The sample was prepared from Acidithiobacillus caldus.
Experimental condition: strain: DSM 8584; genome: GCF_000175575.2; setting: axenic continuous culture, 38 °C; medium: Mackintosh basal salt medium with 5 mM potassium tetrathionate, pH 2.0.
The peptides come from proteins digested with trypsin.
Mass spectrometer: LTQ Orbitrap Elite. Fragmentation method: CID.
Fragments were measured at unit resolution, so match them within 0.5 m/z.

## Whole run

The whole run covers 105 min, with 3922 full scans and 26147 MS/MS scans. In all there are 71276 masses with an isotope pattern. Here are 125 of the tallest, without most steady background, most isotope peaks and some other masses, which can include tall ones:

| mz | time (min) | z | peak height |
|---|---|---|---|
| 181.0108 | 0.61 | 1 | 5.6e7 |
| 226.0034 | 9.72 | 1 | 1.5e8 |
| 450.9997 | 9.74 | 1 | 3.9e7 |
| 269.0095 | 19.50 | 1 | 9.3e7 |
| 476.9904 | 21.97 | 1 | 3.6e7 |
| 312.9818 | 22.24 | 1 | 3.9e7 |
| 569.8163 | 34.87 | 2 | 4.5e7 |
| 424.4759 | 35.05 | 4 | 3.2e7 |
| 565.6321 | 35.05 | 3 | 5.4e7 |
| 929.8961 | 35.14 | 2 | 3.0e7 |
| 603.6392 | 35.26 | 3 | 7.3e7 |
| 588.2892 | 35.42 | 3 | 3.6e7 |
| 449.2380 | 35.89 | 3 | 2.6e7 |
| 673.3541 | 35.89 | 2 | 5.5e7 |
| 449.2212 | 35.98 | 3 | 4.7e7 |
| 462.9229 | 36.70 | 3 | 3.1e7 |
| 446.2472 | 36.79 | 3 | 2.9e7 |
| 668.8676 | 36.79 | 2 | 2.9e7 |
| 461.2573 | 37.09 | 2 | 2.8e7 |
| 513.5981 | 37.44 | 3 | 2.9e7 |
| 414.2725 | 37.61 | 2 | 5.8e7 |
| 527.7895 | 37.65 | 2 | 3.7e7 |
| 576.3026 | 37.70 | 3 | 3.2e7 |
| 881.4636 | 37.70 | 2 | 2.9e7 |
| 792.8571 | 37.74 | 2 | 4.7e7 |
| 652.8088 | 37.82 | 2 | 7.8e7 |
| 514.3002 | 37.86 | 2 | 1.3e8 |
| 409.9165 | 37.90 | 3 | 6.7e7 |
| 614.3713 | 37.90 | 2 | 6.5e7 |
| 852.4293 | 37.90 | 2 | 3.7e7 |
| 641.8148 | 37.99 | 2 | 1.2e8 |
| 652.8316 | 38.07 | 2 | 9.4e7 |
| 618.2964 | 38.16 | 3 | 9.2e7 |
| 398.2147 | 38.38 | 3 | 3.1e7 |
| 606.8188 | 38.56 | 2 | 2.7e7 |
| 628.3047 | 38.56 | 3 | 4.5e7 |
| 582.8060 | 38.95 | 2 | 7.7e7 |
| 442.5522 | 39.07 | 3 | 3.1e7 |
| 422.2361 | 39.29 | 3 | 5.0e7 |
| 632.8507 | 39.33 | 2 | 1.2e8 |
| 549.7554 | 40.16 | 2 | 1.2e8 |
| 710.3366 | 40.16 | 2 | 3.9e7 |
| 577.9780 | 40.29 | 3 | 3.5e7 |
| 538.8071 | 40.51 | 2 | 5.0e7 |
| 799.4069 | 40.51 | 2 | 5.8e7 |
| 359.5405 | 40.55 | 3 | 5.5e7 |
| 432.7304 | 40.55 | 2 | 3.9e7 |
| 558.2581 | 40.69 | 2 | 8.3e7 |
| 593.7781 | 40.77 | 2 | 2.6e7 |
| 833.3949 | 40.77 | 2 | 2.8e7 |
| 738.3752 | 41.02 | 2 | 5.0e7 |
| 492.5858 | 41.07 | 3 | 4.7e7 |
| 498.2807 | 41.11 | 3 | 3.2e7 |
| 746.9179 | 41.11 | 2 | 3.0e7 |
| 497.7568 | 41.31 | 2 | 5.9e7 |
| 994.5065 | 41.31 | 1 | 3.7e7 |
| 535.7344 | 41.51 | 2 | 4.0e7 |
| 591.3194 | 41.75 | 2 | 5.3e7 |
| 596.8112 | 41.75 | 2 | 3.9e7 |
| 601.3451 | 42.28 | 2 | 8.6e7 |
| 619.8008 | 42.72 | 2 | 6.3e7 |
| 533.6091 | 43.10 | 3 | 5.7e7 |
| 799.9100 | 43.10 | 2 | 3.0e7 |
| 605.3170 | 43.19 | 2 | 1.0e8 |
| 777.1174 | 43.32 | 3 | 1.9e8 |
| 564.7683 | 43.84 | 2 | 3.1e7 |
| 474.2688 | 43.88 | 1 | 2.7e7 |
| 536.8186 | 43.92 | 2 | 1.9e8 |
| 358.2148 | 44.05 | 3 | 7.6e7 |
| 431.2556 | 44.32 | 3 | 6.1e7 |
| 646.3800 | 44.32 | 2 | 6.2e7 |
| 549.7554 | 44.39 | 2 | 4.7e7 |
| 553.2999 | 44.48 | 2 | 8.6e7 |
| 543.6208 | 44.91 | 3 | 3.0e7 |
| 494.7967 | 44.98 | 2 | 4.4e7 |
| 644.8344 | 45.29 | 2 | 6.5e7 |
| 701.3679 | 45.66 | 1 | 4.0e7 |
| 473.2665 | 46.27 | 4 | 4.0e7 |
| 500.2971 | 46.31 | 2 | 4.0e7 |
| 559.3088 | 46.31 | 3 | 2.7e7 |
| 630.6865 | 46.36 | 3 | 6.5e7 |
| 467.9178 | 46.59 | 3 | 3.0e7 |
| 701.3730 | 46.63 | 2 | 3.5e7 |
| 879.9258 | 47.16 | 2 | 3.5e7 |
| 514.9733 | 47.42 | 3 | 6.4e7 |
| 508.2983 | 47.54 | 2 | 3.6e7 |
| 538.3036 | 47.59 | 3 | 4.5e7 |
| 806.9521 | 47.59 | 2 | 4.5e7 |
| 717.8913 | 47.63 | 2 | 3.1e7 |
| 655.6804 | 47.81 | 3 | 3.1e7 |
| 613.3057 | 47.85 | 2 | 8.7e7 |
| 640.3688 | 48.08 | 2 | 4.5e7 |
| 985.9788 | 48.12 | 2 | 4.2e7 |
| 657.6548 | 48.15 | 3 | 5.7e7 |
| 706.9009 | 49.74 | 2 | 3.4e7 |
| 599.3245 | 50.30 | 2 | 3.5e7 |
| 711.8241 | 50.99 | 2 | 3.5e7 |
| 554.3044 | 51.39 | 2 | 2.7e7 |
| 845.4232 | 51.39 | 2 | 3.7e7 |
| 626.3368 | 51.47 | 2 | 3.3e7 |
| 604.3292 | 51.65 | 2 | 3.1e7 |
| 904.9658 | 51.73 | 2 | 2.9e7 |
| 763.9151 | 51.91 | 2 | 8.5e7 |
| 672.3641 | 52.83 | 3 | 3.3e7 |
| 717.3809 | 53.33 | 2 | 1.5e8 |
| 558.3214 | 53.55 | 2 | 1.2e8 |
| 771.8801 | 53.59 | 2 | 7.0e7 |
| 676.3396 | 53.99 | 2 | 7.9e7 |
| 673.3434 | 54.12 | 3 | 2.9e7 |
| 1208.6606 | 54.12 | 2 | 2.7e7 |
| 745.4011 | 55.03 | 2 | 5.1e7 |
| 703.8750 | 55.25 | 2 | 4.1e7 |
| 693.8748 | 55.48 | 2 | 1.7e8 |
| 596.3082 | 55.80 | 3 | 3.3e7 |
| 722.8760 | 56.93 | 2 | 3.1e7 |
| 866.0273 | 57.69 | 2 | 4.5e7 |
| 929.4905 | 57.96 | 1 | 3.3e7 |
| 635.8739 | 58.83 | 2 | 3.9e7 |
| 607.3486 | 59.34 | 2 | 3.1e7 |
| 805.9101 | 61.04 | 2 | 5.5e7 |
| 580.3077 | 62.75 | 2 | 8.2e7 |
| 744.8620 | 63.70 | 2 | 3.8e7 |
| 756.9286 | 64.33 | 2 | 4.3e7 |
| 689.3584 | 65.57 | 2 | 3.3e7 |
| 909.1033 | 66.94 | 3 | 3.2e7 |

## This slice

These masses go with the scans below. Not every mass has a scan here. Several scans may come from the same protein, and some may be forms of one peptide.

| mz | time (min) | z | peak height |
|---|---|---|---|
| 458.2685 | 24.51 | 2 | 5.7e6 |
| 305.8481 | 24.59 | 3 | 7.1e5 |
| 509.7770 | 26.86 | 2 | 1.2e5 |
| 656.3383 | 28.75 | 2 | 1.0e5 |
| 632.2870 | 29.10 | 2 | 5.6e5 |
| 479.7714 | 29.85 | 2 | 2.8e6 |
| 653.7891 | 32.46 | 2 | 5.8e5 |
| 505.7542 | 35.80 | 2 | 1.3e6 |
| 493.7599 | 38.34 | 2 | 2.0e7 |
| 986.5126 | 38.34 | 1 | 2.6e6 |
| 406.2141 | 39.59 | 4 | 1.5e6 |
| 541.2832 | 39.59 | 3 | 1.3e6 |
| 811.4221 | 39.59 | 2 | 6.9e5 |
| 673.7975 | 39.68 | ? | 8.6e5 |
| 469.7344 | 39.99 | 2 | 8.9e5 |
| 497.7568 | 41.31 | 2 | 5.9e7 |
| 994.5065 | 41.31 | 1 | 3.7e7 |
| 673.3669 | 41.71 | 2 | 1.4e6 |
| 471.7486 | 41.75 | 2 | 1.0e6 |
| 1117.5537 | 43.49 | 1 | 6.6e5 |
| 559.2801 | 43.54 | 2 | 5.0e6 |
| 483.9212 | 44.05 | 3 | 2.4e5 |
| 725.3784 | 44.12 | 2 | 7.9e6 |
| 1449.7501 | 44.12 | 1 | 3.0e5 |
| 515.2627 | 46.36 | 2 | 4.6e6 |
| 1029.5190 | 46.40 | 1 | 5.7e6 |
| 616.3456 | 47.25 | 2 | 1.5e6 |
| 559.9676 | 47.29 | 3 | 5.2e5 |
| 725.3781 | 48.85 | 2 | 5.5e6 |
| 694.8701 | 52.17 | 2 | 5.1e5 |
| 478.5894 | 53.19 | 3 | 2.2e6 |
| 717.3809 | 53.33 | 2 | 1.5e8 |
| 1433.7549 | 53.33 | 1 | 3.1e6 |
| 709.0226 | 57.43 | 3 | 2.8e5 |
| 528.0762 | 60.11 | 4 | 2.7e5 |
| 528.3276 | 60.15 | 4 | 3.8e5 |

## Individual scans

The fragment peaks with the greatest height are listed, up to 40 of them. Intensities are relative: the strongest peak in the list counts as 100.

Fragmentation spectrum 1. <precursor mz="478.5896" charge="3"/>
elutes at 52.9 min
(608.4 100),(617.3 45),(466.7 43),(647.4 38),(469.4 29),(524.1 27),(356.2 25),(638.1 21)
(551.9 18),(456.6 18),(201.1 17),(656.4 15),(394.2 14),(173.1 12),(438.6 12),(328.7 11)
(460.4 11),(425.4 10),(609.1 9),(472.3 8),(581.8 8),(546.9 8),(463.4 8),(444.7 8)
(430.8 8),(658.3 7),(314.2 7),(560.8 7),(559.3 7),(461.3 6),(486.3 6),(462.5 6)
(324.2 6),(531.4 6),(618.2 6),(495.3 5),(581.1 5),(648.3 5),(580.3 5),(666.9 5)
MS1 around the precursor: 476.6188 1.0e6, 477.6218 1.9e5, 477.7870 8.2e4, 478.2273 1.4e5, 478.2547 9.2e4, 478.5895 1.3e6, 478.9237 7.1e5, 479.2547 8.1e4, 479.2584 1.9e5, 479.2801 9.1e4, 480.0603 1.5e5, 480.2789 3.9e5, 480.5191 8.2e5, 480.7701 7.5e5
Annotated peaks: y6 at 647.4, y6^2 at 324.2, y8^2 +PM at 438.6, y10^2 +MN at 560.8, y11^2 +I at 617.3, b2 +SL at 201.1, b3 +I at 314.2, b5 +MN at 559.3, b6 +P at 656.4, b6^2 at 328.7, b7^2 +M at 394.2, b10^2 +TTG at 524.1, b11^2 +L at 580.3, y10-H2O^2 at 551.9, y11-H2O^2 at 608.4, a2 at 173.1, y6 13C at 648.3
Top candidate: SLIMNPMTTGLQK 99%
Protein: Thiosulfate oxidation carrier complex protein SoxZ (BAE27_09470, A0A1E7YLQ0)

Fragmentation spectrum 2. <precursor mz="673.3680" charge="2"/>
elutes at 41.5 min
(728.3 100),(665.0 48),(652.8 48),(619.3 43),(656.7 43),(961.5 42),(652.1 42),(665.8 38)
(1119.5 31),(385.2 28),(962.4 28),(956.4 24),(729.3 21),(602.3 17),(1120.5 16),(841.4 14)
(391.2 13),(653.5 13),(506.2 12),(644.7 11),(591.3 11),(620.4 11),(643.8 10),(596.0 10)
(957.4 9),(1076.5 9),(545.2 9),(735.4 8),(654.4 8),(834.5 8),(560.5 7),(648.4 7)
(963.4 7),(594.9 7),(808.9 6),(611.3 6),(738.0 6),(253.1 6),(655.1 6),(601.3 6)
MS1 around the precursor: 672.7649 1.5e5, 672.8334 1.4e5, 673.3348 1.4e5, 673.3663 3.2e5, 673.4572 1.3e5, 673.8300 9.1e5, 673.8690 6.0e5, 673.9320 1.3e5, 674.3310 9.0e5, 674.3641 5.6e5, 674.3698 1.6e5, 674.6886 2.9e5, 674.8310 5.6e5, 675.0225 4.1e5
Annotated peaks: y4 at 506.2, y6 +AA at 648.4, y7 +S at 735.4, y9 +PE at 961.5, y10 +D at 1076.5, b3 +LRD at 385.2, b5 +PE at 611.3, y5-NH3 at 560.5, b2-NH3 at 253.1, y9 13C at 962.4
Top candidate: LRDPESAALFAR 90%
Protein: Bacterioferritin (bfr, B7TY17)

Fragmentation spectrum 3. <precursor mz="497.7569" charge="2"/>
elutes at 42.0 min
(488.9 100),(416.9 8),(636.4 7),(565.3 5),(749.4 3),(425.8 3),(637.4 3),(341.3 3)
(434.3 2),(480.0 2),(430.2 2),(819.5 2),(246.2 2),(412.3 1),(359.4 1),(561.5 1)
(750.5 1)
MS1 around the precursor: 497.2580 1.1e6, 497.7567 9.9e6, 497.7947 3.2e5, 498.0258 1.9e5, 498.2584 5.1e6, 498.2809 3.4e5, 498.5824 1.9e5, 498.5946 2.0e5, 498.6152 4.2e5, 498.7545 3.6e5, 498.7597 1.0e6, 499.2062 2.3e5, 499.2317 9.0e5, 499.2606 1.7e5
Annotated peaks: y3 +TWK at 434.3, y4 +M at 565.3, y5 +A at 636.4, y6 +L at 749.4, y7^2 +T at 425.8, y7-H2O^2 at 416.9, b4-H2O at 341.3, b5-H2O at 412.3, p-H2O^2 at 488.9, y5 13C at 637.4, y6 13C at 750.5
Top candidate: SGTLAMTWK 99%
Protein: Thiosulfate oxidation carrier complex protein SoxZ (BAE27_09470, A0A1E7YLQ0)

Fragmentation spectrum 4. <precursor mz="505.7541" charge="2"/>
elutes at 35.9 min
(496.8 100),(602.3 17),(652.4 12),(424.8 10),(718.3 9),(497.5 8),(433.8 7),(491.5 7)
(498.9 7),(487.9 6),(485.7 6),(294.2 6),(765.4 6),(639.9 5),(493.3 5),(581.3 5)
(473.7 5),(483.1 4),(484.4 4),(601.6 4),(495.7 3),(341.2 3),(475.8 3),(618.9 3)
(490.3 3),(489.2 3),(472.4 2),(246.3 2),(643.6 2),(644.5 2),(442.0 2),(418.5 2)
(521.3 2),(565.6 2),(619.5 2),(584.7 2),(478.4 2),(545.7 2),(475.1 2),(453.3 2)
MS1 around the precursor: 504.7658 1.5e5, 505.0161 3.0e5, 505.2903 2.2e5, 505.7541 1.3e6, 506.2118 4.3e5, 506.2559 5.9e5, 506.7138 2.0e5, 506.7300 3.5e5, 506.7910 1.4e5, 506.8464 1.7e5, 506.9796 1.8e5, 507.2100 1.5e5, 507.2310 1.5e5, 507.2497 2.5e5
Against scan 3, the neutral mass is about 15.99 Da heavier. Moved by the same mass: that scan's y4 to 581.3, y5 to 652.4, y6 to 765.4.
Annotated peaks: y4 at 581.3, y5 +A at 652.4, y6 +L at 765.4, b3 +SGT at 246.3, y7-H2O^2 at 424.8, b4-H2O at 341.2, p-H2O^2 at 496.8
Top candidate: SGTLAM[Oxidation]TWK 75% or SGTLAMTW[Oxidation]K 20%
Same sequence; the site is what is uncertain.
Protein: Thiosulfate oxidation carrier complex protein SoxZ (BAE27_09470, A0A1E7YLQ0)

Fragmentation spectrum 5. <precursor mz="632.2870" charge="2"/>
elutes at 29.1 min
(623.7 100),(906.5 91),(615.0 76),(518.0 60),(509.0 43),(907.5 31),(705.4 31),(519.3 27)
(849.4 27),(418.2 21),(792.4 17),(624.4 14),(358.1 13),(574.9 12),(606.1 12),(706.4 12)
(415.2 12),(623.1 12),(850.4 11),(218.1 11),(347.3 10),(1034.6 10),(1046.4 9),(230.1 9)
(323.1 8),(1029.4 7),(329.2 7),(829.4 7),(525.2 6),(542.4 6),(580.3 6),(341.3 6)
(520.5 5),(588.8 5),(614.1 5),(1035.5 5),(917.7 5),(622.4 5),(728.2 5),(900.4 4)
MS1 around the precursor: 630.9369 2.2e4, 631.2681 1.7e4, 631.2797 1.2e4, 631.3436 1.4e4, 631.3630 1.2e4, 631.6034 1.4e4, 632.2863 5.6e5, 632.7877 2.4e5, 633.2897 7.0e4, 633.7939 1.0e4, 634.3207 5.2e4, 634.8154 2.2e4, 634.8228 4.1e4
Annotated peaks: y2 +AK at 218.1, y3 +E at 347.3, y4 +A at 418.2, y5 +T at 519.3, y6 +W at 705.4, y7 +S at 792.4, y8 +G at 849.4, y9 +G at 906.5, y10 +Q at 1034.6, y10^2 at 518.0, y11^2 +N at 574.9, b2 +DN at 230.1, b3 +Q at 358.1, b4 +G at 415.2, b10 at 1046.4, y3-H2O at 329.2, y10-H2O^2 at 509.0, b3-NH3 at 341.3, b7-NH3 at 728.2, b8-NH3 at 829.4, b9-NH3 at 900.4, b10-NH3 at 1029.4, p-H2O^2 at 623.7, y5 13C at 520.5, y6 13C at 706.4, y8 13C at 850.4, y9 13C at 907.5, y10 13C at 1035.5
Top candidate: DNQGGSWTAEAK 99%
Protein: Thiosulfate oxidation carrier complex protein SoxZ (BAE27_09470, A0A1E7YLQ0)

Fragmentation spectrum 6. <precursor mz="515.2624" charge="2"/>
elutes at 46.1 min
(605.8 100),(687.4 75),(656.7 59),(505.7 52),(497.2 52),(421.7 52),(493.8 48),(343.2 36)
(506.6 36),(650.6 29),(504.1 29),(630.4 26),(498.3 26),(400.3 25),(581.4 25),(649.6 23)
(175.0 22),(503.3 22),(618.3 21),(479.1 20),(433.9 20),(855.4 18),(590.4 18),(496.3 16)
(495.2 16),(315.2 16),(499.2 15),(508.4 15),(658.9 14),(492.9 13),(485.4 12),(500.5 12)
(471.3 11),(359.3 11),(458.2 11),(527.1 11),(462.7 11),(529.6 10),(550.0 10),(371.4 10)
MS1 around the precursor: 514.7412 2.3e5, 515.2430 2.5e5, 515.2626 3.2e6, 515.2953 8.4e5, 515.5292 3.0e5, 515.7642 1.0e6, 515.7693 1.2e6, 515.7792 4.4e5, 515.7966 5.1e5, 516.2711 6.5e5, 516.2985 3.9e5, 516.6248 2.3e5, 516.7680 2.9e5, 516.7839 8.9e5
Annotated peaks: y1 +R at 175.0, y5 at 630.4, y6 +G at 687.4, y8^2 +DL at 458.2, b3 +[Carbamyl]-ADL at 343.2, b4 +G at 400.3, b8 at 855.4, b5-H2O at 496.3, b5-NH3 at 497.2, a3 at 315.2
Top candidate: [Carbamyl]-ADLGNPMIR 85% or anything else 15%
Protein: Thiosulfate oxidation carrier complex protein SoxZ (BAE27_09470, A0A1E7YLQ0)

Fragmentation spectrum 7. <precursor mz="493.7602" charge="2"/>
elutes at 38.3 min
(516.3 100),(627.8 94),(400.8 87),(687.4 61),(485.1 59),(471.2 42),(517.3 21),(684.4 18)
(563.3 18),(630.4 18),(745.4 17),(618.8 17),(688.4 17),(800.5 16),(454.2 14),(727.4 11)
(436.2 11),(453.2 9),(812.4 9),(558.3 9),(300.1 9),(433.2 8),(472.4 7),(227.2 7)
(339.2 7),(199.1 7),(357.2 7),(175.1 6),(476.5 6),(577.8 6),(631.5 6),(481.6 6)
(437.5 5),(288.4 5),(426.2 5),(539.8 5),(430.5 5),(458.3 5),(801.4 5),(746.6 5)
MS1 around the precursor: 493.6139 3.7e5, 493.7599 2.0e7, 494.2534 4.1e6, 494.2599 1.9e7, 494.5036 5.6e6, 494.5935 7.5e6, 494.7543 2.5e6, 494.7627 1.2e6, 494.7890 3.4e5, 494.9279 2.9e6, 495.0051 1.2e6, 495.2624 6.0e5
Against scan 6, this peptide measures about 43.00 Da lighter. The peaks in common include scan 6's y1, y5, y6 and y8^2. Shifted by that mass: that scan's b3 to 300.1, b4 to 357.2, b8 to 812.4.
Annotated peaks: y1 +R at 175.1, y2 +I at 288.4, y4 +PM at 516.3, y5 +N at 630.4, y6 +G at 687.4, y7 +L at 800.5, y7^2 at 400.8, y8^2 +D at 458.3, b3 +ADL at 300.1, b4 +G at 357.2, b5 +N at 471.2, b8 +PMI at 812.4, b4-H2O at 339.2, b5-H2O at 453.2, b5-NH3 at 454.2, p-H2O^2 at 485.1, b5 13C at 472.4, y4 13C at 517.3, y5 13C at 631.5, y6 13C at 688.4, y7 13C at 801.4
Top candidate: ADLGNPMIR 99%
Protein: Thiosulfate oxidation carrier complex protein SoxZ (BAE27_09470, A0A1E7YLQ0)

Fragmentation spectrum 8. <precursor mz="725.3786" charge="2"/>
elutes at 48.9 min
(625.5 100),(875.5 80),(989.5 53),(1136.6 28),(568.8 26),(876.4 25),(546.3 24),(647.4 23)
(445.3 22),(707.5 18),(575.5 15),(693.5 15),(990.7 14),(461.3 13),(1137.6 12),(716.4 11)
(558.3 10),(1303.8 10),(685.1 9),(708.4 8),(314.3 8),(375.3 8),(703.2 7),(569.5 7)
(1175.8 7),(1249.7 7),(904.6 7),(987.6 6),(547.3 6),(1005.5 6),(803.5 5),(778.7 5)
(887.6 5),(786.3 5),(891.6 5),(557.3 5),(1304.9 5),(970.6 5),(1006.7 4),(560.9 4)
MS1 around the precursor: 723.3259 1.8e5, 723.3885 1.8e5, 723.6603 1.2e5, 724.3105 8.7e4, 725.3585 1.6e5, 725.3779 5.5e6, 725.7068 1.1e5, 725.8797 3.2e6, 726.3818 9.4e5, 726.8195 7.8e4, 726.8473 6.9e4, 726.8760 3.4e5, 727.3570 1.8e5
Against scan 1, the neutral mass is about 16.00 Da heavier. Shared peaks include that scan's b3 and y6. Shifted by that mass, divided by the ion's charge: scan 1's b5 to 575.5, y10^2 to 568.8, y11^2 to 625.5.
Annotated peaks: y4 at 445.3, y5 +T at 546.3, y6 +T at 647.4, y8 +PM at 875.5, y9 +N at 989.5, y10 +M[Oxidation] at 1136.6, y10^2 at 568.8, y11 +I at 1249.7, y11^2 at 625.5, b3 +SLI at 314.3, b4 +M[Oxidation] at 461.3, b5 +N at 575.5, b7 +PM at 803.5, b8 +T at 904.6, b9 +T at 1005.5, b11 +GL at 1175.8, b12 +Q at 1303.8, b5-H2O at 557.3, b5-NH3 at 558.3, b7-NH3 at 786.3, b8-NH3 at 887.6, b9-H2O at 987.6, p-H2O^2 at 716.4, y8 13C at 876.4, y9 13C at 990.7, y10 13C at 1137.6, b12 13C at 1304.9
Top candidate: SLIM[Oxidation]NPMTTGLQK 99%
Protein: Thiosulfate oxidation carrier complex protein SoxZ (BAE27_09470, A0A1E7YLQ0)

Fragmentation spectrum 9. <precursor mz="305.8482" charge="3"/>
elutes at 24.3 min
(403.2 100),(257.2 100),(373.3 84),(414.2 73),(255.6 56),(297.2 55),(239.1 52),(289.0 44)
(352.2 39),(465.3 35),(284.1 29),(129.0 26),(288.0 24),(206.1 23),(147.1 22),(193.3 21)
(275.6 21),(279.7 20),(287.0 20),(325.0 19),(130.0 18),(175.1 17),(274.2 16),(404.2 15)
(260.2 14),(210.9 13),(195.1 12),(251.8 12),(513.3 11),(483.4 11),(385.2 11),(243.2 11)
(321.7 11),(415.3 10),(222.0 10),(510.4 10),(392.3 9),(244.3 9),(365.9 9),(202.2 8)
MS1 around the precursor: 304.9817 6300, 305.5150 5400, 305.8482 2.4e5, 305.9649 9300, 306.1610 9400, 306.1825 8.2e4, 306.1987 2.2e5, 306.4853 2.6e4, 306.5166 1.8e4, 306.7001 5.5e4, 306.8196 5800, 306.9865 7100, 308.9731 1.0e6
Annotated peaks: y1 +R at 175.1, y2 +V at 274.2, y3 +E at 403.2, y4^2 +V at 251.8, y6^2 +EV at 365.9, b4 at 414.2, b5 +V at 513.3, b5^2 at 257.2, b6^2 +E at 321.7, b3-H2O at 297.2, y3-H2O or y7-H2O^2 at 385.2, y3 13C at 404.2, b4 13C at 415.3
Top candidate: KGEVVEVR 99%
Protein: Thiosulfate oxidation carrier complex protein SoxZ (BAE27_09470, A0A1E7YLQ0)

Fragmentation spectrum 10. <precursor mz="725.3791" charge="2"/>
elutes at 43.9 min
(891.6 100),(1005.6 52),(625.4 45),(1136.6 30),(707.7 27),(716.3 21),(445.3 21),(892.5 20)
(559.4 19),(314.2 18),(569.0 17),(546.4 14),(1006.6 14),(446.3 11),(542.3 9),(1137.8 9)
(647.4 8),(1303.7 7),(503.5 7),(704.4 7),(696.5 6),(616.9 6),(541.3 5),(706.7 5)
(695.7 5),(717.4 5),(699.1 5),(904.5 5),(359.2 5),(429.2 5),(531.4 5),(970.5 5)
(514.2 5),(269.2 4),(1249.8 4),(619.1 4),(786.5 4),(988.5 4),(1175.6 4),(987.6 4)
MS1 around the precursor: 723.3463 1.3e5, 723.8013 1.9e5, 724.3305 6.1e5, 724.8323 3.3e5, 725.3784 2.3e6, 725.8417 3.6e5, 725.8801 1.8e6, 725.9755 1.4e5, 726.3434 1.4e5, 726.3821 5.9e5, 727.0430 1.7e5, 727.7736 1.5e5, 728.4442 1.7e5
Same precursor as scan 8, but 5 min earlier. A modification may sit on another residue here, which would move the fragments between the two sites. Recurring here: that scan's b11, b12, y5, y6, y10, y10^2, y11 and y11^2.
Annotated peaks: y5 at 546.4, y6 +T at 647.4, y8 +PM[Oxidation] at 891.6, y9 +N at 1005.6, y9^2 at 503.5, y10 +M at 1136.6, y10^2 at 569.0, y11 +I at 1249.8, y11^2 at 625.4, b3 +SLI at 314.2, b5 +MN at 559.4, b8 +PM[Oxidation]T at 904.5, b11 +TGL at 1175.6, b12 +Q at 1303.7, b5-H2O at 541.3, b5-NH3 at 542.3, b7-NH3 at 786.5, a5 at 531.4, y4 or b4 at 445.3, p-H2O^2 at 716.3, y8 13C at 892.5, y9 13C at 1006.6, y10 13C at 1137.8
Top candidate: SLIMNPM[Oxidation]TTGLQK 99%
Protein: Thiosulfate oxidation carrier complex protein SoxZ (BAE27_09470, A0A1E7YLQ0)

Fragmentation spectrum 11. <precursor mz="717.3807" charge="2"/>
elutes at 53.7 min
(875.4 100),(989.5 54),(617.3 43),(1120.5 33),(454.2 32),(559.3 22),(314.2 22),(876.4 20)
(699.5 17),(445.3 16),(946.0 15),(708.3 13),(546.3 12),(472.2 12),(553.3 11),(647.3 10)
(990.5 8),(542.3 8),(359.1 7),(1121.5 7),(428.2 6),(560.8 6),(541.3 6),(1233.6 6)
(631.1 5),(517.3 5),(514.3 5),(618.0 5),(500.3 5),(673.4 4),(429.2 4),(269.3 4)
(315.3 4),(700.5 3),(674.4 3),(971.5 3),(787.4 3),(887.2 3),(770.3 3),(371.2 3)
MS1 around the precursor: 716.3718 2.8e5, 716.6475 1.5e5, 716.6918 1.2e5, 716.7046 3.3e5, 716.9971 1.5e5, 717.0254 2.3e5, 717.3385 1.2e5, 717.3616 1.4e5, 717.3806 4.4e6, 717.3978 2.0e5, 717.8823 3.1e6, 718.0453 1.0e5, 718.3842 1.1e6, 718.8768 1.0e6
The same neutral mass as scan 1, at another charge. The peaks in common include that scan's b3, b5, y6, y10^2 and y11^2.
Annotated peaks: y5 at 546.3, y6 +T at 647.3, y8 +PM at 875.4, y9 +N at 989.5, y10 +M at 1120.5, y10^2 at 560.8, y11 +I at 1233.6, y11^2 at 617.3, b3 +SLI at 314.2, b5 +MN at 559.3, b7 +PM at 787.4, y3-NH3 at 371.2, b5-H2O at 541.3, b5-NH3 at 542.3, b7-NH3 at 770.3, b4 or y4 at 445.3, p-H2O^2 at 708.3, y8 13C at 876.4, y9 13C at 990.5, y10 13C at 1121.5
Top candidate: SLIMNPMTTGLQK 99%
Protein: Thiosulfate oxidation carrier complex protein SoxZ (BAE27_09470, A0A1E7YLQ0)

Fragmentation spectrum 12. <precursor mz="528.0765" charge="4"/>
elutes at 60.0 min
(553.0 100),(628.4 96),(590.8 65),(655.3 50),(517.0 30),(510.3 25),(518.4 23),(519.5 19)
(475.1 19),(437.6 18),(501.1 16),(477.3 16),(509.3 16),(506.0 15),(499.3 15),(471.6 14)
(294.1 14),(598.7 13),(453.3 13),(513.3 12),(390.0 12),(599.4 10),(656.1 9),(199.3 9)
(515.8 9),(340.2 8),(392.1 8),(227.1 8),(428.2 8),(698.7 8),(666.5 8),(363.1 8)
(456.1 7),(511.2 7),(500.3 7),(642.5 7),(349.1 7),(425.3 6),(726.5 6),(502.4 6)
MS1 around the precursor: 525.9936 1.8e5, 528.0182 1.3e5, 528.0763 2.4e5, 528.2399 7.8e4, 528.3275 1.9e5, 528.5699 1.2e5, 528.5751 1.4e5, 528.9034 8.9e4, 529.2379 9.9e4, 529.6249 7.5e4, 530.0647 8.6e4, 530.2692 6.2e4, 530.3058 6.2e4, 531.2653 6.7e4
Annotated peaks: y8^2 at 475.1, y14^3 at 501.1, y16^3 +GV at 553.0, y17^3 +L at 590.8, y18^3 +L at 628.4, b2 +LL at 227.1, b3 +L at 340.2, b4 +L at 453.3, b5 +G at 510.3, a2 at 199.3, a4 at 425.3, b5 13C at 511.2
Top candidate: LLLLGVAPNAAQLRPPRPGR 90%
Protein: Bacterioferritin (bfr, B7TY17)

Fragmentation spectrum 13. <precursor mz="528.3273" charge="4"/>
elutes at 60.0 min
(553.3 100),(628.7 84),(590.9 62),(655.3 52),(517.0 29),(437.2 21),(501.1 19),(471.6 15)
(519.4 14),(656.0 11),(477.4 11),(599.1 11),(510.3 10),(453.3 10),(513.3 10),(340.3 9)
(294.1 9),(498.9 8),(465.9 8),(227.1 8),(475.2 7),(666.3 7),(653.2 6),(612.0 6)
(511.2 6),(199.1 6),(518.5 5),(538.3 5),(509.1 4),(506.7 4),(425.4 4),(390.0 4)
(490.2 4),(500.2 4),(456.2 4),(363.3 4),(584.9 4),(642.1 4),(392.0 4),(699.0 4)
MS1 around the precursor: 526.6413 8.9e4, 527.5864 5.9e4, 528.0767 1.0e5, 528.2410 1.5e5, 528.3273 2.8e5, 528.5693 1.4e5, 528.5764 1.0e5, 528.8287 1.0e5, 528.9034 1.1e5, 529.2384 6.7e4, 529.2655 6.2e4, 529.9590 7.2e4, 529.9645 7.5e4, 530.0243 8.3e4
Annotated peaks: y13^3 at 477.4, y14^3 +A at 501.1, y16^3 +GV at 553.3, y17^3 +L at 590.9, y18^3 +L at 628.7, b2 +LL at 227.1, b3 +L at 340.3, b4 +L at 453.3, b5 +G at 510.3, a2 at 199.1
Top candidate: LLLLGVAPNAAQLRPPRPGR with an M+1 precursor 55% or anything else 45%
Protein: Bacterioferritin (bfr, B7TY17), if the peptide is right

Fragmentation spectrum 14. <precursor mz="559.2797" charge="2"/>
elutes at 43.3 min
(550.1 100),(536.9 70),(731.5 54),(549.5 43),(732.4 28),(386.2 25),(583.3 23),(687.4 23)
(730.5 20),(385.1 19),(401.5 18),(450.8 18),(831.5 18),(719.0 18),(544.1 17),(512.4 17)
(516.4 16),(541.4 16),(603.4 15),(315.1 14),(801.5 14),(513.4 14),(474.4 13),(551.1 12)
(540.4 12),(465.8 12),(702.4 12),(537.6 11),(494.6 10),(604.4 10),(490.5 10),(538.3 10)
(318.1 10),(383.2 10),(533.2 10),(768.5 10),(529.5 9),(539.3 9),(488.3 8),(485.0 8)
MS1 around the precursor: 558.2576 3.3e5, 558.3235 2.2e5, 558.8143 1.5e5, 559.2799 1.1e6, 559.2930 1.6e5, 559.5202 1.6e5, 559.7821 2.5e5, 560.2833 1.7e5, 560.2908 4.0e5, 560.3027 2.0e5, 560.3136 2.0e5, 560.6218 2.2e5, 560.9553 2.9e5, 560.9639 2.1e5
Relative to scan 7, the neutral mass is about 131.04 Da heavier. Shared peaks include scan 7's y4 and y6. Shifted by that mass: scan 7's b4 to 488.3 (b5 here).
Annotated peaks: y4 at 516.4, y6 +GN at 687.4, b3 +MAD at 318.1, b5 +LG at 488.3, p-H2O^2 at 550.1
Top candidate: MADLGNPMIR 90%
Protein: Thiosulfate oxidation carrier complex protein SoxZ (BAE27_09470, A0A1E7YLQ0)

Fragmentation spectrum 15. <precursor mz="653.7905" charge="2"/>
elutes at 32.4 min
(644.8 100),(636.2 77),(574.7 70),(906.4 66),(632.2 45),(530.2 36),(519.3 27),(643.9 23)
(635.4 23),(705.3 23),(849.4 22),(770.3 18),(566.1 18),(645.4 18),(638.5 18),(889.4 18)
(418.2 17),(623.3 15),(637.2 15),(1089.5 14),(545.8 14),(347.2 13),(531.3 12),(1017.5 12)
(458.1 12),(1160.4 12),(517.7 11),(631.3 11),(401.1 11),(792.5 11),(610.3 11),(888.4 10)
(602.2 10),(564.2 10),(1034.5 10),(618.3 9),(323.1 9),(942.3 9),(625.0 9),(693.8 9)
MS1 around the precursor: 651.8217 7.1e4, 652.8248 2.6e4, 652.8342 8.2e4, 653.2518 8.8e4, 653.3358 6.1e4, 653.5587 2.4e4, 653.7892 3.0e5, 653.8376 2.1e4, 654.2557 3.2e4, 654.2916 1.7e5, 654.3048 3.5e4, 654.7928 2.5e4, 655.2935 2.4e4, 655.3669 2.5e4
Relative to scan 5, this peptide measures about 43.01 Da heavier. Recurring here: scan 5's y5, y6, y7, y8, y9, y10, y10^2 and y11^2. Moved by the same mass: scan 5's b3 to 401.1, b4 to 458.1, b10 to 1089.5.
Annotated peaks: y3 +EAK at 347.2, y4 +A at 418.2, y5 +T at 519.3, y6 +W at 705.3, y7 +S at 792.5, y8 +G at 849.4, y9 +G at 906.4, y10 +Q at 1034.5, y10^2 at 517.7, y11^2 +N at 574.7, b3 +[Carbamyl]-DNQ at 401.1, b4 +G at 458.1, b6 +GS at 602.2, b10 at 1089.5, b11 +A at 1160.4, y9-H2O at 888.4, b7-H2O at 770.3, b9-H2O at 942.3, b8 or y9-NH3 at 889.4, p-H2O^2 at 644.8
Top candidate: [Carbamyl]-DNQGGSWTAEAK 85% or anything else 15%
Protein: Thiosulfate oxidation carrier complex protein SoxZ (BAE27_09470, A0A1E7YLQ0)

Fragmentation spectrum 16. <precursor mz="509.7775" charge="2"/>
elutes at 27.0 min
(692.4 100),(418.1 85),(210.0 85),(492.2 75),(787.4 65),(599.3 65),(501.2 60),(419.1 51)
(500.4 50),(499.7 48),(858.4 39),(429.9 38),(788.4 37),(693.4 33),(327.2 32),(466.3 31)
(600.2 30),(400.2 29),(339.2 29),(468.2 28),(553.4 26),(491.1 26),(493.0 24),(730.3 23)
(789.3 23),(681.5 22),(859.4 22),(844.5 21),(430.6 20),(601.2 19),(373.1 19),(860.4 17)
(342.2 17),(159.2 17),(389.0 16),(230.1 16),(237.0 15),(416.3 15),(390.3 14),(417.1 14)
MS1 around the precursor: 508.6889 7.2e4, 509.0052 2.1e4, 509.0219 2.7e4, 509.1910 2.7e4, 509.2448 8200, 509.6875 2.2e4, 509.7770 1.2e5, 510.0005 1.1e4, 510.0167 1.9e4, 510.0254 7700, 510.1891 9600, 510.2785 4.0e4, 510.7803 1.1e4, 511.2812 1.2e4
Annotated peaks: y3 +QYR at 466.3, y5 +PE at 692.4, b3 +GLR at 327.2, b5 +PE at 553.4, b6 +Q at 681.5, b7 +Y at 844.5, p-H2O^2 at 501.2, y5 13C at 693.4
Top candidate: GLRPEQYR 55% or anything else 45%
Protein: Mn(II)/Fe(II) transporter-NRAMP family MntH (B7SUY6), if the peptide is right

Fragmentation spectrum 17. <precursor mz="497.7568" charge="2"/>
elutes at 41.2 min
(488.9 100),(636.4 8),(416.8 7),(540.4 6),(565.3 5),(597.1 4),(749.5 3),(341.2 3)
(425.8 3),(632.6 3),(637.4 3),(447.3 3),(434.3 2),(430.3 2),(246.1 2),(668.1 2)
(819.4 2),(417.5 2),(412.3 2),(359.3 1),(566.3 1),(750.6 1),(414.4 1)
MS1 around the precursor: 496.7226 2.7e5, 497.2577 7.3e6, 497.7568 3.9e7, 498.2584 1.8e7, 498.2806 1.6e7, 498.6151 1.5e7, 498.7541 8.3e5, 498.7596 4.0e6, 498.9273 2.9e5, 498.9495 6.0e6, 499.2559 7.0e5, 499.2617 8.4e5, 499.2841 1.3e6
Same precursor as scan 3. Recurring here: scan 3's y3, y4, y5, y6 and y7^2.
Annotated peaks: y3 +TWK at 434.3, y4 +M at 565.3, y5 +A at 636.4, y6 +L at 749.5, y7^2 +T at 425.8, b4 at 359.3, b5 +A at 430.3, y7-H2O^2 at 416.8, b4-H2O at 341.2, b5-H2O at 412.3, p-H2O^2 at 488.9, y4 13C at 566.3, y5 13C at 637.4, y6 13C at 750.6
Top candidate: SGTLAMTWK 99%
Protein: Thiosulfate oxidation carrier complex protein SoxZ (BAE27_09470, A0A1E7YLQ0)

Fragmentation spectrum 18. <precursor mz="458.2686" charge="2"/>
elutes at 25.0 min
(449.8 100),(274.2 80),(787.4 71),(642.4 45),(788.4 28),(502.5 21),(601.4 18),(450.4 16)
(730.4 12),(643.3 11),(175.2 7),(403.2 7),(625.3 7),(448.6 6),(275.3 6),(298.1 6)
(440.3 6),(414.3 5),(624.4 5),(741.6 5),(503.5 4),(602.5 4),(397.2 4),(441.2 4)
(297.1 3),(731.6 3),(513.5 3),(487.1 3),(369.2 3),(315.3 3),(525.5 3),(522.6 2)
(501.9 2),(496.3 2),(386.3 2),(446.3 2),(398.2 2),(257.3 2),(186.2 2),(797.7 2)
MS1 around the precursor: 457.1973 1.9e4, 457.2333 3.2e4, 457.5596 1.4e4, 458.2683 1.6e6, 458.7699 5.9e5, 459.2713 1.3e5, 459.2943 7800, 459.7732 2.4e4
Same neutral mass as scan 9, in a different charge state. The peaks in common include that scan's b4, y1, y2 and y3.
Annotated peaks: y1 +R at 175.2, y2 +V at 274.2, y3 +E at 403.2, y4 +V at 502.5, y5 +V at 601.4, y6 +E at 730.4, y7 +G at 787.4, b2 +KG at 186.2, b3 +E at 315.3, b4 +V at 414.3, b6 +VE at 642.4, b7 +V at 741.6, y2-NH3 at 257.3, b3-NH3 at 298.1, b4-NH3 at 397.2, b5-NH3 at 496.3, b6-H2O at 624.4, b6-NH3 at 625.3, y4 13C at 503.5, y5 13C at 602.5, b6 13C at 643.3, y6 13C at 731.6, y7 13C at 788.4
Top candidate: KGEVVEVR 99%
Protein: Thiosulfate oxidation carrier complex protein SoxZ (BAE27_09470, A0A1E7YLQ0)

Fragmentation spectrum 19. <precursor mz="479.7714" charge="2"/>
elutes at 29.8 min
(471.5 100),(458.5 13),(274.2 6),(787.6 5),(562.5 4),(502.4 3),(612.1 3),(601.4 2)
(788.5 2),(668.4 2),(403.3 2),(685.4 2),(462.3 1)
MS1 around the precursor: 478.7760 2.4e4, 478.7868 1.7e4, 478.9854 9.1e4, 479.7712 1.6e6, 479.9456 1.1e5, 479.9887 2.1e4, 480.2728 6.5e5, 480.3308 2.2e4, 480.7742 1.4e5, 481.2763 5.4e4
Compared with scan 18, the neutral mass is about 43.01 Da heavier. Shared peaks include that scan's y2, y3, y4, y5 and y7. Shifted by that mass: scan 18's b6 to 685.4.
Annotated peaks: y2 +VR at 274.2, y3 +E at 403.3, y4 +V at 502.4, y5 +V at 601.4, y7 +GE at 787.6, b6 at 685.4, b6-NH3 at 668.4, y7 13C at 788.5
Top candidate: [Carbamyl]-KGEVVEVR 90%
Protein: Thiosulfate oxidation carrier complex protein SoxZ (BAE27_09470, A0A1E7YLQ0)

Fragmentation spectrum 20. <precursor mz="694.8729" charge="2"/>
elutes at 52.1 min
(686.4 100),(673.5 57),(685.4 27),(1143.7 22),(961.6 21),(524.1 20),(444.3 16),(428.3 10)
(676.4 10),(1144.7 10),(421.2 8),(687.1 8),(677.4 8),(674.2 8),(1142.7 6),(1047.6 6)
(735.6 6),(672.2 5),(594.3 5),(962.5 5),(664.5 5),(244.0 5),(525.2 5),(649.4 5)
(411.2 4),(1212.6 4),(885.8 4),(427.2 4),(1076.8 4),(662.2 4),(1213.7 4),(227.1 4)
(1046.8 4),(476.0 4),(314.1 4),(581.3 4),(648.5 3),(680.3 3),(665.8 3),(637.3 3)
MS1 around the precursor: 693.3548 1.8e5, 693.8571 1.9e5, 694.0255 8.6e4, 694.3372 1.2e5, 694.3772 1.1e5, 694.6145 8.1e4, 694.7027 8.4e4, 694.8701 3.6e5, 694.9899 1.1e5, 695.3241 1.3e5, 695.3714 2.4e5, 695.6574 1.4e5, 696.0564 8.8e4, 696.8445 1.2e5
Relative to scan 2, this peptide measures about 43.01 Da heavier. Recurring here: that scan's y6, y7, y9 and y10. Moved by the same mass: that scan's b3 to 428.3.
Annotated peaks: y6 at 648.5, y7 +S at 735.6, y9 +PE at 961.6, y10 +D at 1076.8, b3 +[Carbamyl]-LRD at 428.3, b10 at 1143.7, b3-NH3 at 411.2, b5-NH3 at 637.3, y9 13C at 962.5, b10 13C at 1144.7
Top candidate: [Carbamyl]-LRDPESAALFAR 85% or anything else 15%
Protein: Bacterioferritin (bfr, B7TY17)

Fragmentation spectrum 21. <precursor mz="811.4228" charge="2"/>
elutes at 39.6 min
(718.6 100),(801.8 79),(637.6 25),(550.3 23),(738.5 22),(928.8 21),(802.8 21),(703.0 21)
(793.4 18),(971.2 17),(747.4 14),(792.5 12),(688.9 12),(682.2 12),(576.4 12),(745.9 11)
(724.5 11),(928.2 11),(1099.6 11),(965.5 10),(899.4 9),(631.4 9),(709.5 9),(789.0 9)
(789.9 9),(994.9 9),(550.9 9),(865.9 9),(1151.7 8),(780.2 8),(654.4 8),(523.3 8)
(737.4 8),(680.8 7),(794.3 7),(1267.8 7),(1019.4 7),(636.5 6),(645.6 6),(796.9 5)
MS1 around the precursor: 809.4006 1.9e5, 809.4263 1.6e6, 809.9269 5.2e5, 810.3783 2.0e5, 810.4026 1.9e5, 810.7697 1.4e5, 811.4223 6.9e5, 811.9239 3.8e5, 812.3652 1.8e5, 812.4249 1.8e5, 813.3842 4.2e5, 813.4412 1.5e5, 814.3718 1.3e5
Annotated peaks: y5 at 523.3, y6 +M at 654.4, y10 at 1151.7, y10^2 at 576.4, y13^2 +LGN at 718.6, b10 at 1099.6, b12 +PA at 1267.8, b13^2 +H at 703.0, b14^2 +A at 738.5, y6-H2O at 636.5, y7-NH3 at 793.4, b6-H2O at 550.3, b7-NH3 at 682.2
Top candidate: ADLGNPMIRMPAHAK 99%
Protein: Thiosulfate oxidation carrier complex protein SoxZ (BAE27_09470, A0A1E7YLQ0)

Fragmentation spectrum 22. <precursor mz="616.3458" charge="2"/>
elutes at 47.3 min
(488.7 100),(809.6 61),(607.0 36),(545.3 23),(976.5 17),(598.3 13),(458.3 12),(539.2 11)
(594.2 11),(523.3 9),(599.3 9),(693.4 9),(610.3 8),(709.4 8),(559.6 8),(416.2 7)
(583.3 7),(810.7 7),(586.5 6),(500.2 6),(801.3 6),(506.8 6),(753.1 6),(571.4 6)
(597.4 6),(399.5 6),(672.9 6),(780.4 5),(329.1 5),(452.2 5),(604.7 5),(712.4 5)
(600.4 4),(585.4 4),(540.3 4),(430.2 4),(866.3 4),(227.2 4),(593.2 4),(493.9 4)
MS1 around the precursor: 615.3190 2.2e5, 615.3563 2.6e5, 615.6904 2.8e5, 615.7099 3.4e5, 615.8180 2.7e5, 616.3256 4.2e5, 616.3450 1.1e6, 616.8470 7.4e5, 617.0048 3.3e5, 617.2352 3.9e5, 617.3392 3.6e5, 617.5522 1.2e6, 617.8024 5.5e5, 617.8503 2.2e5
Annotated peaks: y3 +YNR at 452.2, y4 +S at 539.2, y5 +A at 610.3, y6 +V at 709.4, y9 +PGL at 976.5, y9^2 at 488.7, y10^2 +L at 545.3, b6 at 523.3, b8 +VA at 693.4, b9 +S at 780.4, y5-NH3 at 593.2, p-H2O^2 at 607.0, y4 13C at 540.3
Top candidate: AALPGLVASYNR 99%
Protein: DUF1318 domain-containing protein (BAE27_09690, A0A1E7YLM0)

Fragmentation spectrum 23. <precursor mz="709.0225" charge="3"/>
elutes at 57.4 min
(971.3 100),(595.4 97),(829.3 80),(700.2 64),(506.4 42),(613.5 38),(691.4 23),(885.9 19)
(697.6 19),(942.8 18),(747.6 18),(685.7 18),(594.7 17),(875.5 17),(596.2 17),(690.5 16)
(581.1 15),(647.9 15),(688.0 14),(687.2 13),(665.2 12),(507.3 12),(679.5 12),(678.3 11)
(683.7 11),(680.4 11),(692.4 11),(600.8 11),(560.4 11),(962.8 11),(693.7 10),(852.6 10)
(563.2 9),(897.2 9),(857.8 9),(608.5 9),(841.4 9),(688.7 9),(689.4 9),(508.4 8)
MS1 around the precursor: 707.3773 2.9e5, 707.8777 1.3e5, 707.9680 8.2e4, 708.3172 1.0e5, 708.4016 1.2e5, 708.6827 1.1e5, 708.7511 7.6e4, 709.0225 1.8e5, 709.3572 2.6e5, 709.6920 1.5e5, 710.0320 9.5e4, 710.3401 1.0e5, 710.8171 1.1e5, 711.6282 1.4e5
Annotated peaks: y13^2 at 747.6, y14^2 +Y at 829.3, y16^2 +NL at 942.8, y17^2 +G at 971.3, b11^2 at 594.7, b13^2 +AN at 687.2, b17^2 at 897.2
Top candidate: ALGNLYQQIADANGHPEWK 90%
Protein: DUF1318 domain-containing protein (BAE27_09690, A0A1E7YLM0)

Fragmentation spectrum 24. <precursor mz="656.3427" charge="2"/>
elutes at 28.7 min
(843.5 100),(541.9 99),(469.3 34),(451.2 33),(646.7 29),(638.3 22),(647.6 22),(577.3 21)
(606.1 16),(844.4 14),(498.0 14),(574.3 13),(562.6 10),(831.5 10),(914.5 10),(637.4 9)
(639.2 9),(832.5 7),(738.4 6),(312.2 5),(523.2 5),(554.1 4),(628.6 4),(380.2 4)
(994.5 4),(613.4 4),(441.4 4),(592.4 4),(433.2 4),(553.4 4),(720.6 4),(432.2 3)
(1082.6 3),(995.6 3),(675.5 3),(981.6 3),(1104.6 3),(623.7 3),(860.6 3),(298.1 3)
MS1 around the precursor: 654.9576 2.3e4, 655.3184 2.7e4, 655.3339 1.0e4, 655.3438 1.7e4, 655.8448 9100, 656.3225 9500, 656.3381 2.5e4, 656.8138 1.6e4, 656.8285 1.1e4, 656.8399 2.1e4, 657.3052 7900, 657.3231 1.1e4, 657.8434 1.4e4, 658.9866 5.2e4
Annotated peaks: y6 at 574.3, y9 +PAT at 843.5, y10 +A at 914.5, y12 +PA at 1082.6, y12^2 at 541.9, y13^2 +A at 577.3, b6 at 469.3, b8 +PA at 637.4, b9 +T at 738.4, b5-H2O at 380.2, b6-H2O at 451.2, a6 at 441.4, y9 13C at 844.4
Top candidate: GTAPAAPATPSASGR 90%
Protein: DUF1318 domain-containing protein (BAE27_09690, A0A1E7YLM0)

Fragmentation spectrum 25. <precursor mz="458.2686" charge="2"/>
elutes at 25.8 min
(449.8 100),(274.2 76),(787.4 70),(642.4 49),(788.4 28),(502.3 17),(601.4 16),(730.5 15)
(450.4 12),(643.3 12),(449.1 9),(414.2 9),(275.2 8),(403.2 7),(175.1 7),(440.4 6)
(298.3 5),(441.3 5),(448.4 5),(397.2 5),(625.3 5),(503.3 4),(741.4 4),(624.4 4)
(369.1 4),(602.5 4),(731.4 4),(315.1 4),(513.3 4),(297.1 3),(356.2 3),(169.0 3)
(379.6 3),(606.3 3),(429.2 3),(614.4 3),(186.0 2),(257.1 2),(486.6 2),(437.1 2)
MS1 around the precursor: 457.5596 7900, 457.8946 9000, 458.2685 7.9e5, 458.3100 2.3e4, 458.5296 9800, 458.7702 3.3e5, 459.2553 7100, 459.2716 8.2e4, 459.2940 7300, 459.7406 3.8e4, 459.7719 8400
The same precursor as scan 18. Shared peaks include that scan's b7, y1, y2, y3, y4, y5, y6 and y7.
Annotated peaks: y1 +R at 175.1, y2 +V at 274.2, y3 +E at 403.2, y4 +V at 502.3, y5 +V at 601.4, y6 +E at 730.5, y7 +G at 787.4, b3 +KGE at 315.1, b4 +V at 414.2, b5 +V at 513.3, b6 +E at 642.4, b7 +V at 741.4, b2-NH3 at 169.0, b3-H2O at 297.1, b3-NH3 at 298.3, b4-NH3 at 397.2, b6-H2O at 624.4, b6-NH3 at 625.3, a6 at 614.4, p-H2O^2 at 449.1, y4 13C at 503.3, y5 13C at 602.5, b6 13C at 643.3, y6 13C at 731.4, y7 13C at 788.4
Top candidate: KGEVVEVR 99%
Protein: Thiosulfate oxidation carrier complex protein SoxZ (BAE27_09470, A0A1E7YLQ0)

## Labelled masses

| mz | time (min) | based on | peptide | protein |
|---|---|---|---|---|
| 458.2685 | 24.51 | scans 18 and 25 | KGEVVEVR | Thiosulfate oxidation carrier complex protein SoxZ (A0A1E7YLQ0) |
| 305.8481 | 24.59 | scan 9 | KGEVVEVR | Thiosulfate oxidation carrier complex protein SoxZ (A0A1E7YLQ0) |
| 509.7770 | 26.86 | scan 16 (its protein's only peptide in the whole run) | GLRPEQYR (uncertain) | Mn(II)/Fe(II) transporter-NRAMP family MntH (B7SUY6), if the peptide is right (rests on one peptide) |
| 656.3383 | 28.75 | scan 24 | GTAPAAPATPSASGR | DUF1318 domain-containing protein (A0A1E7YLM0) |
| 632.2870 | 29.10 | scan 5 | DNQGGSWTAEAK | Thiosulfate oxidation carrier complex protein SoxZ (A0A1E7YLQ0) |
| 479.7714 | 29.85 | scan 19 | [Carbamyl]-KGEVVEVR | Thiosulfate oxidation carrier complex protein SoxZ (A0A1E7YLQ0) |
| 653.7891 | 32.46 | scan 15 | [Carbamyl]-DNQGGSWTAEAK | Thiosulfate oxidation carrier complex protein SoxZ (A0A1E7YLQ0) |
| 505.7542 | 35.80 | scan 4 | SGTLAM[Oxidation]TWK (site uncertain) | Thiosulfate oxidation carrier complex protein SoxZ (A0A1E7YLQ0) |
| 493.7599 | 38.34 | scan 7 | ADLGNPMIR | Thiosulfate oxidation carrier complex protein SoxZ (A0A1E7YLQ0) |
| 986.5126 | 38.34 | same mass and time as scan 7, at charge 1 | ADLGNPMIR | Thiosulfate oxidation carrier complex protein SoxZ (A0A1E7YLQ0) |
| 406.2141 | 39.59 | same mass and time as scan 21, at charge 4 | ADLGNPMIRMPAHAK | Thiosulfate oxidation carrier complex protein SoxZ (A0A1E7YLQ0) |
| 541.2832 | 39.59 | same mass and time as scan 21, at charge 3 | ADLGNPMIRMPAHAK | Thiosulfate oxidation carrier complex protein SoxZ (A0A1E7YLQ0) |
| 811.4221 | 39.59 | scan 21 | ADLGNPMIRMPAHAK | Thiosulfate oxidation carrier complex protein SoxZ (A0A1E7YLQ0) |
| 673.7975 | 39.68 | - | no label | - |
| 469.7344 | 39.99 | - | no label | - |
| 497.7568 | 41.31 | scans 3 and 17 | SGTLAMTWK | Thiosulfate oxidation carrier complex protein SoxZ (A0A1E7YLQ0) |
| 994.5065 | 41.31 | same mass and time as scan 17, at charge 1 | SGTLAMTWK | Thiosulfate oxidation carrier complex protein SoxZ (A0A1E7YLQ0) |
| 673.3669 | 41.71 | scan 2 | LRDPESAALFAR | bfr |
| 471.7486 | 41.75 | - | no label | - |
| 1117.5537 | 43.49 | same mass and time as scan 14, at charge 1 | MADLGNPMIR | Thiosulfate oxidation carrier complex protein SoxZ (A0A1E7YLQ0) |
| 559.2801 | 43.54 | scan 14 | MADLGNPMIR | Thiosulfate oxidation carrier complex protein SoxZ (A0A1E7YLQ0) |
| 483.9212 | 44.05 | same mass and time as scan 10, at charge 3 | SLIMNPM[Oxidation]TTGLQK | Thiosulfate oxidation carrier complex protein SoxZ (A0A1E7YLQ0) |
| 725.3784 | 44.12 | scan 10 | SLIMNPM[Oxidation]TTGLQK | Thiosulfate oxidation carrier complex protein SoxZ (A0A1E7YLQ0) |
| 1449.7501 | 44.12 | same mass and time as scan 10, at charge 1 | SLIMNPM[Oxidation]TTGLQK | Thiosulfate oxidation carrier complex protein SoxZ (A0A1E7YLQ0) |
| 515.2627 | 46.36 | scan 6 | [Carbamyl]-ADLGNPMIR | Thiosulfate oxidation carrier complex protein SoxZ (A0A1E7YLQ0) |
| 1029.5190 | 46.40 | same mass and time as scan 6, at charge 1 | [Carbamyl]-ADLGNPMIR | Thiosulfate oxidation carrier complex protein SoxZ (A0A1E7YLQ0) |
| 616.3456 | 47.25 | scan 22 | AALPGLVASYNR | DUF1318 domain-containing protein (A0A1E7YLM0) |
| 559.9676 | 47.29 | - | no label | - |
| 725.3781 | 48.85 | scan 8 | SLIM[Oxidation]NPMTTGLQK | Thiosulfate oxidation carrier complex protein SoxZ (A0A1E7YLQ0) |
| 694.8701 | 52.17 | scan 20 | [Carbamyl]-LRDPESAALFAR | bfr |
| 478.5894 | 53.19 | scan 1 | SLIMNPMTTGLQK | Thiosulfate oxidation carrier complex protein SoxZ (A0A1E7YLQ0) |
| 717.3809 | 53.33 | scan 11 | SLIMNPMTTGLQK | Thiosulfate oxidation carrier complex protein SoxZ (A0A1E7YLQ0) |
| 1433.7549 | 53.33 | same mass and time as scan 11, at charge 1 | SLIMNPMTTGLQK | Thiosulfate oxidation carrier complex protein SoxZ (A0A1E7YLQ0) |
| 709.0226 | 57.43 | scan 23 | ALGNLYQQIADANGHPEWK | DUF1318 domain-containing protein (A0A1E7YLM0) |
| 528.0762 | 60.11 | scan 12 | LLLLGVAPNAAQLRPPRPGR | bfr |
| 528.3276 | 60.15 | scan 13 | LLLLGVAPNAAQLRPPRPGR with an M+1 precursor (uncertain) | bfr, if the peptide is right |

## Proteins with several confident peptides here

- Scans 1, 3, 4, 5, 6, 7, 8, 9, 10, 11, 14, 15, 17, 18, 19, 21 and 25: 7 peptides of Thiosulfate oxidation carrier complex protein SoxZ (BAE27_09470, A0A1E7YLQ0). These scans cover residues 1-37 and 85-105 of its 109 residues.
- Scans 2, 12 and 20: 2 peptides of Bacterioferritin (bfr, B7TY17). These scans cover residues 62-81 and 111-122 of its 147 residues. Scan 13 may belong here too.
- Scans 22, 23 and 24: 3 peptides of DUF1318 domain-containing protein (BAE27_09690, A0A1E7YLM0). These scans cover residues 46-60 and 157-187 of its 218 residues.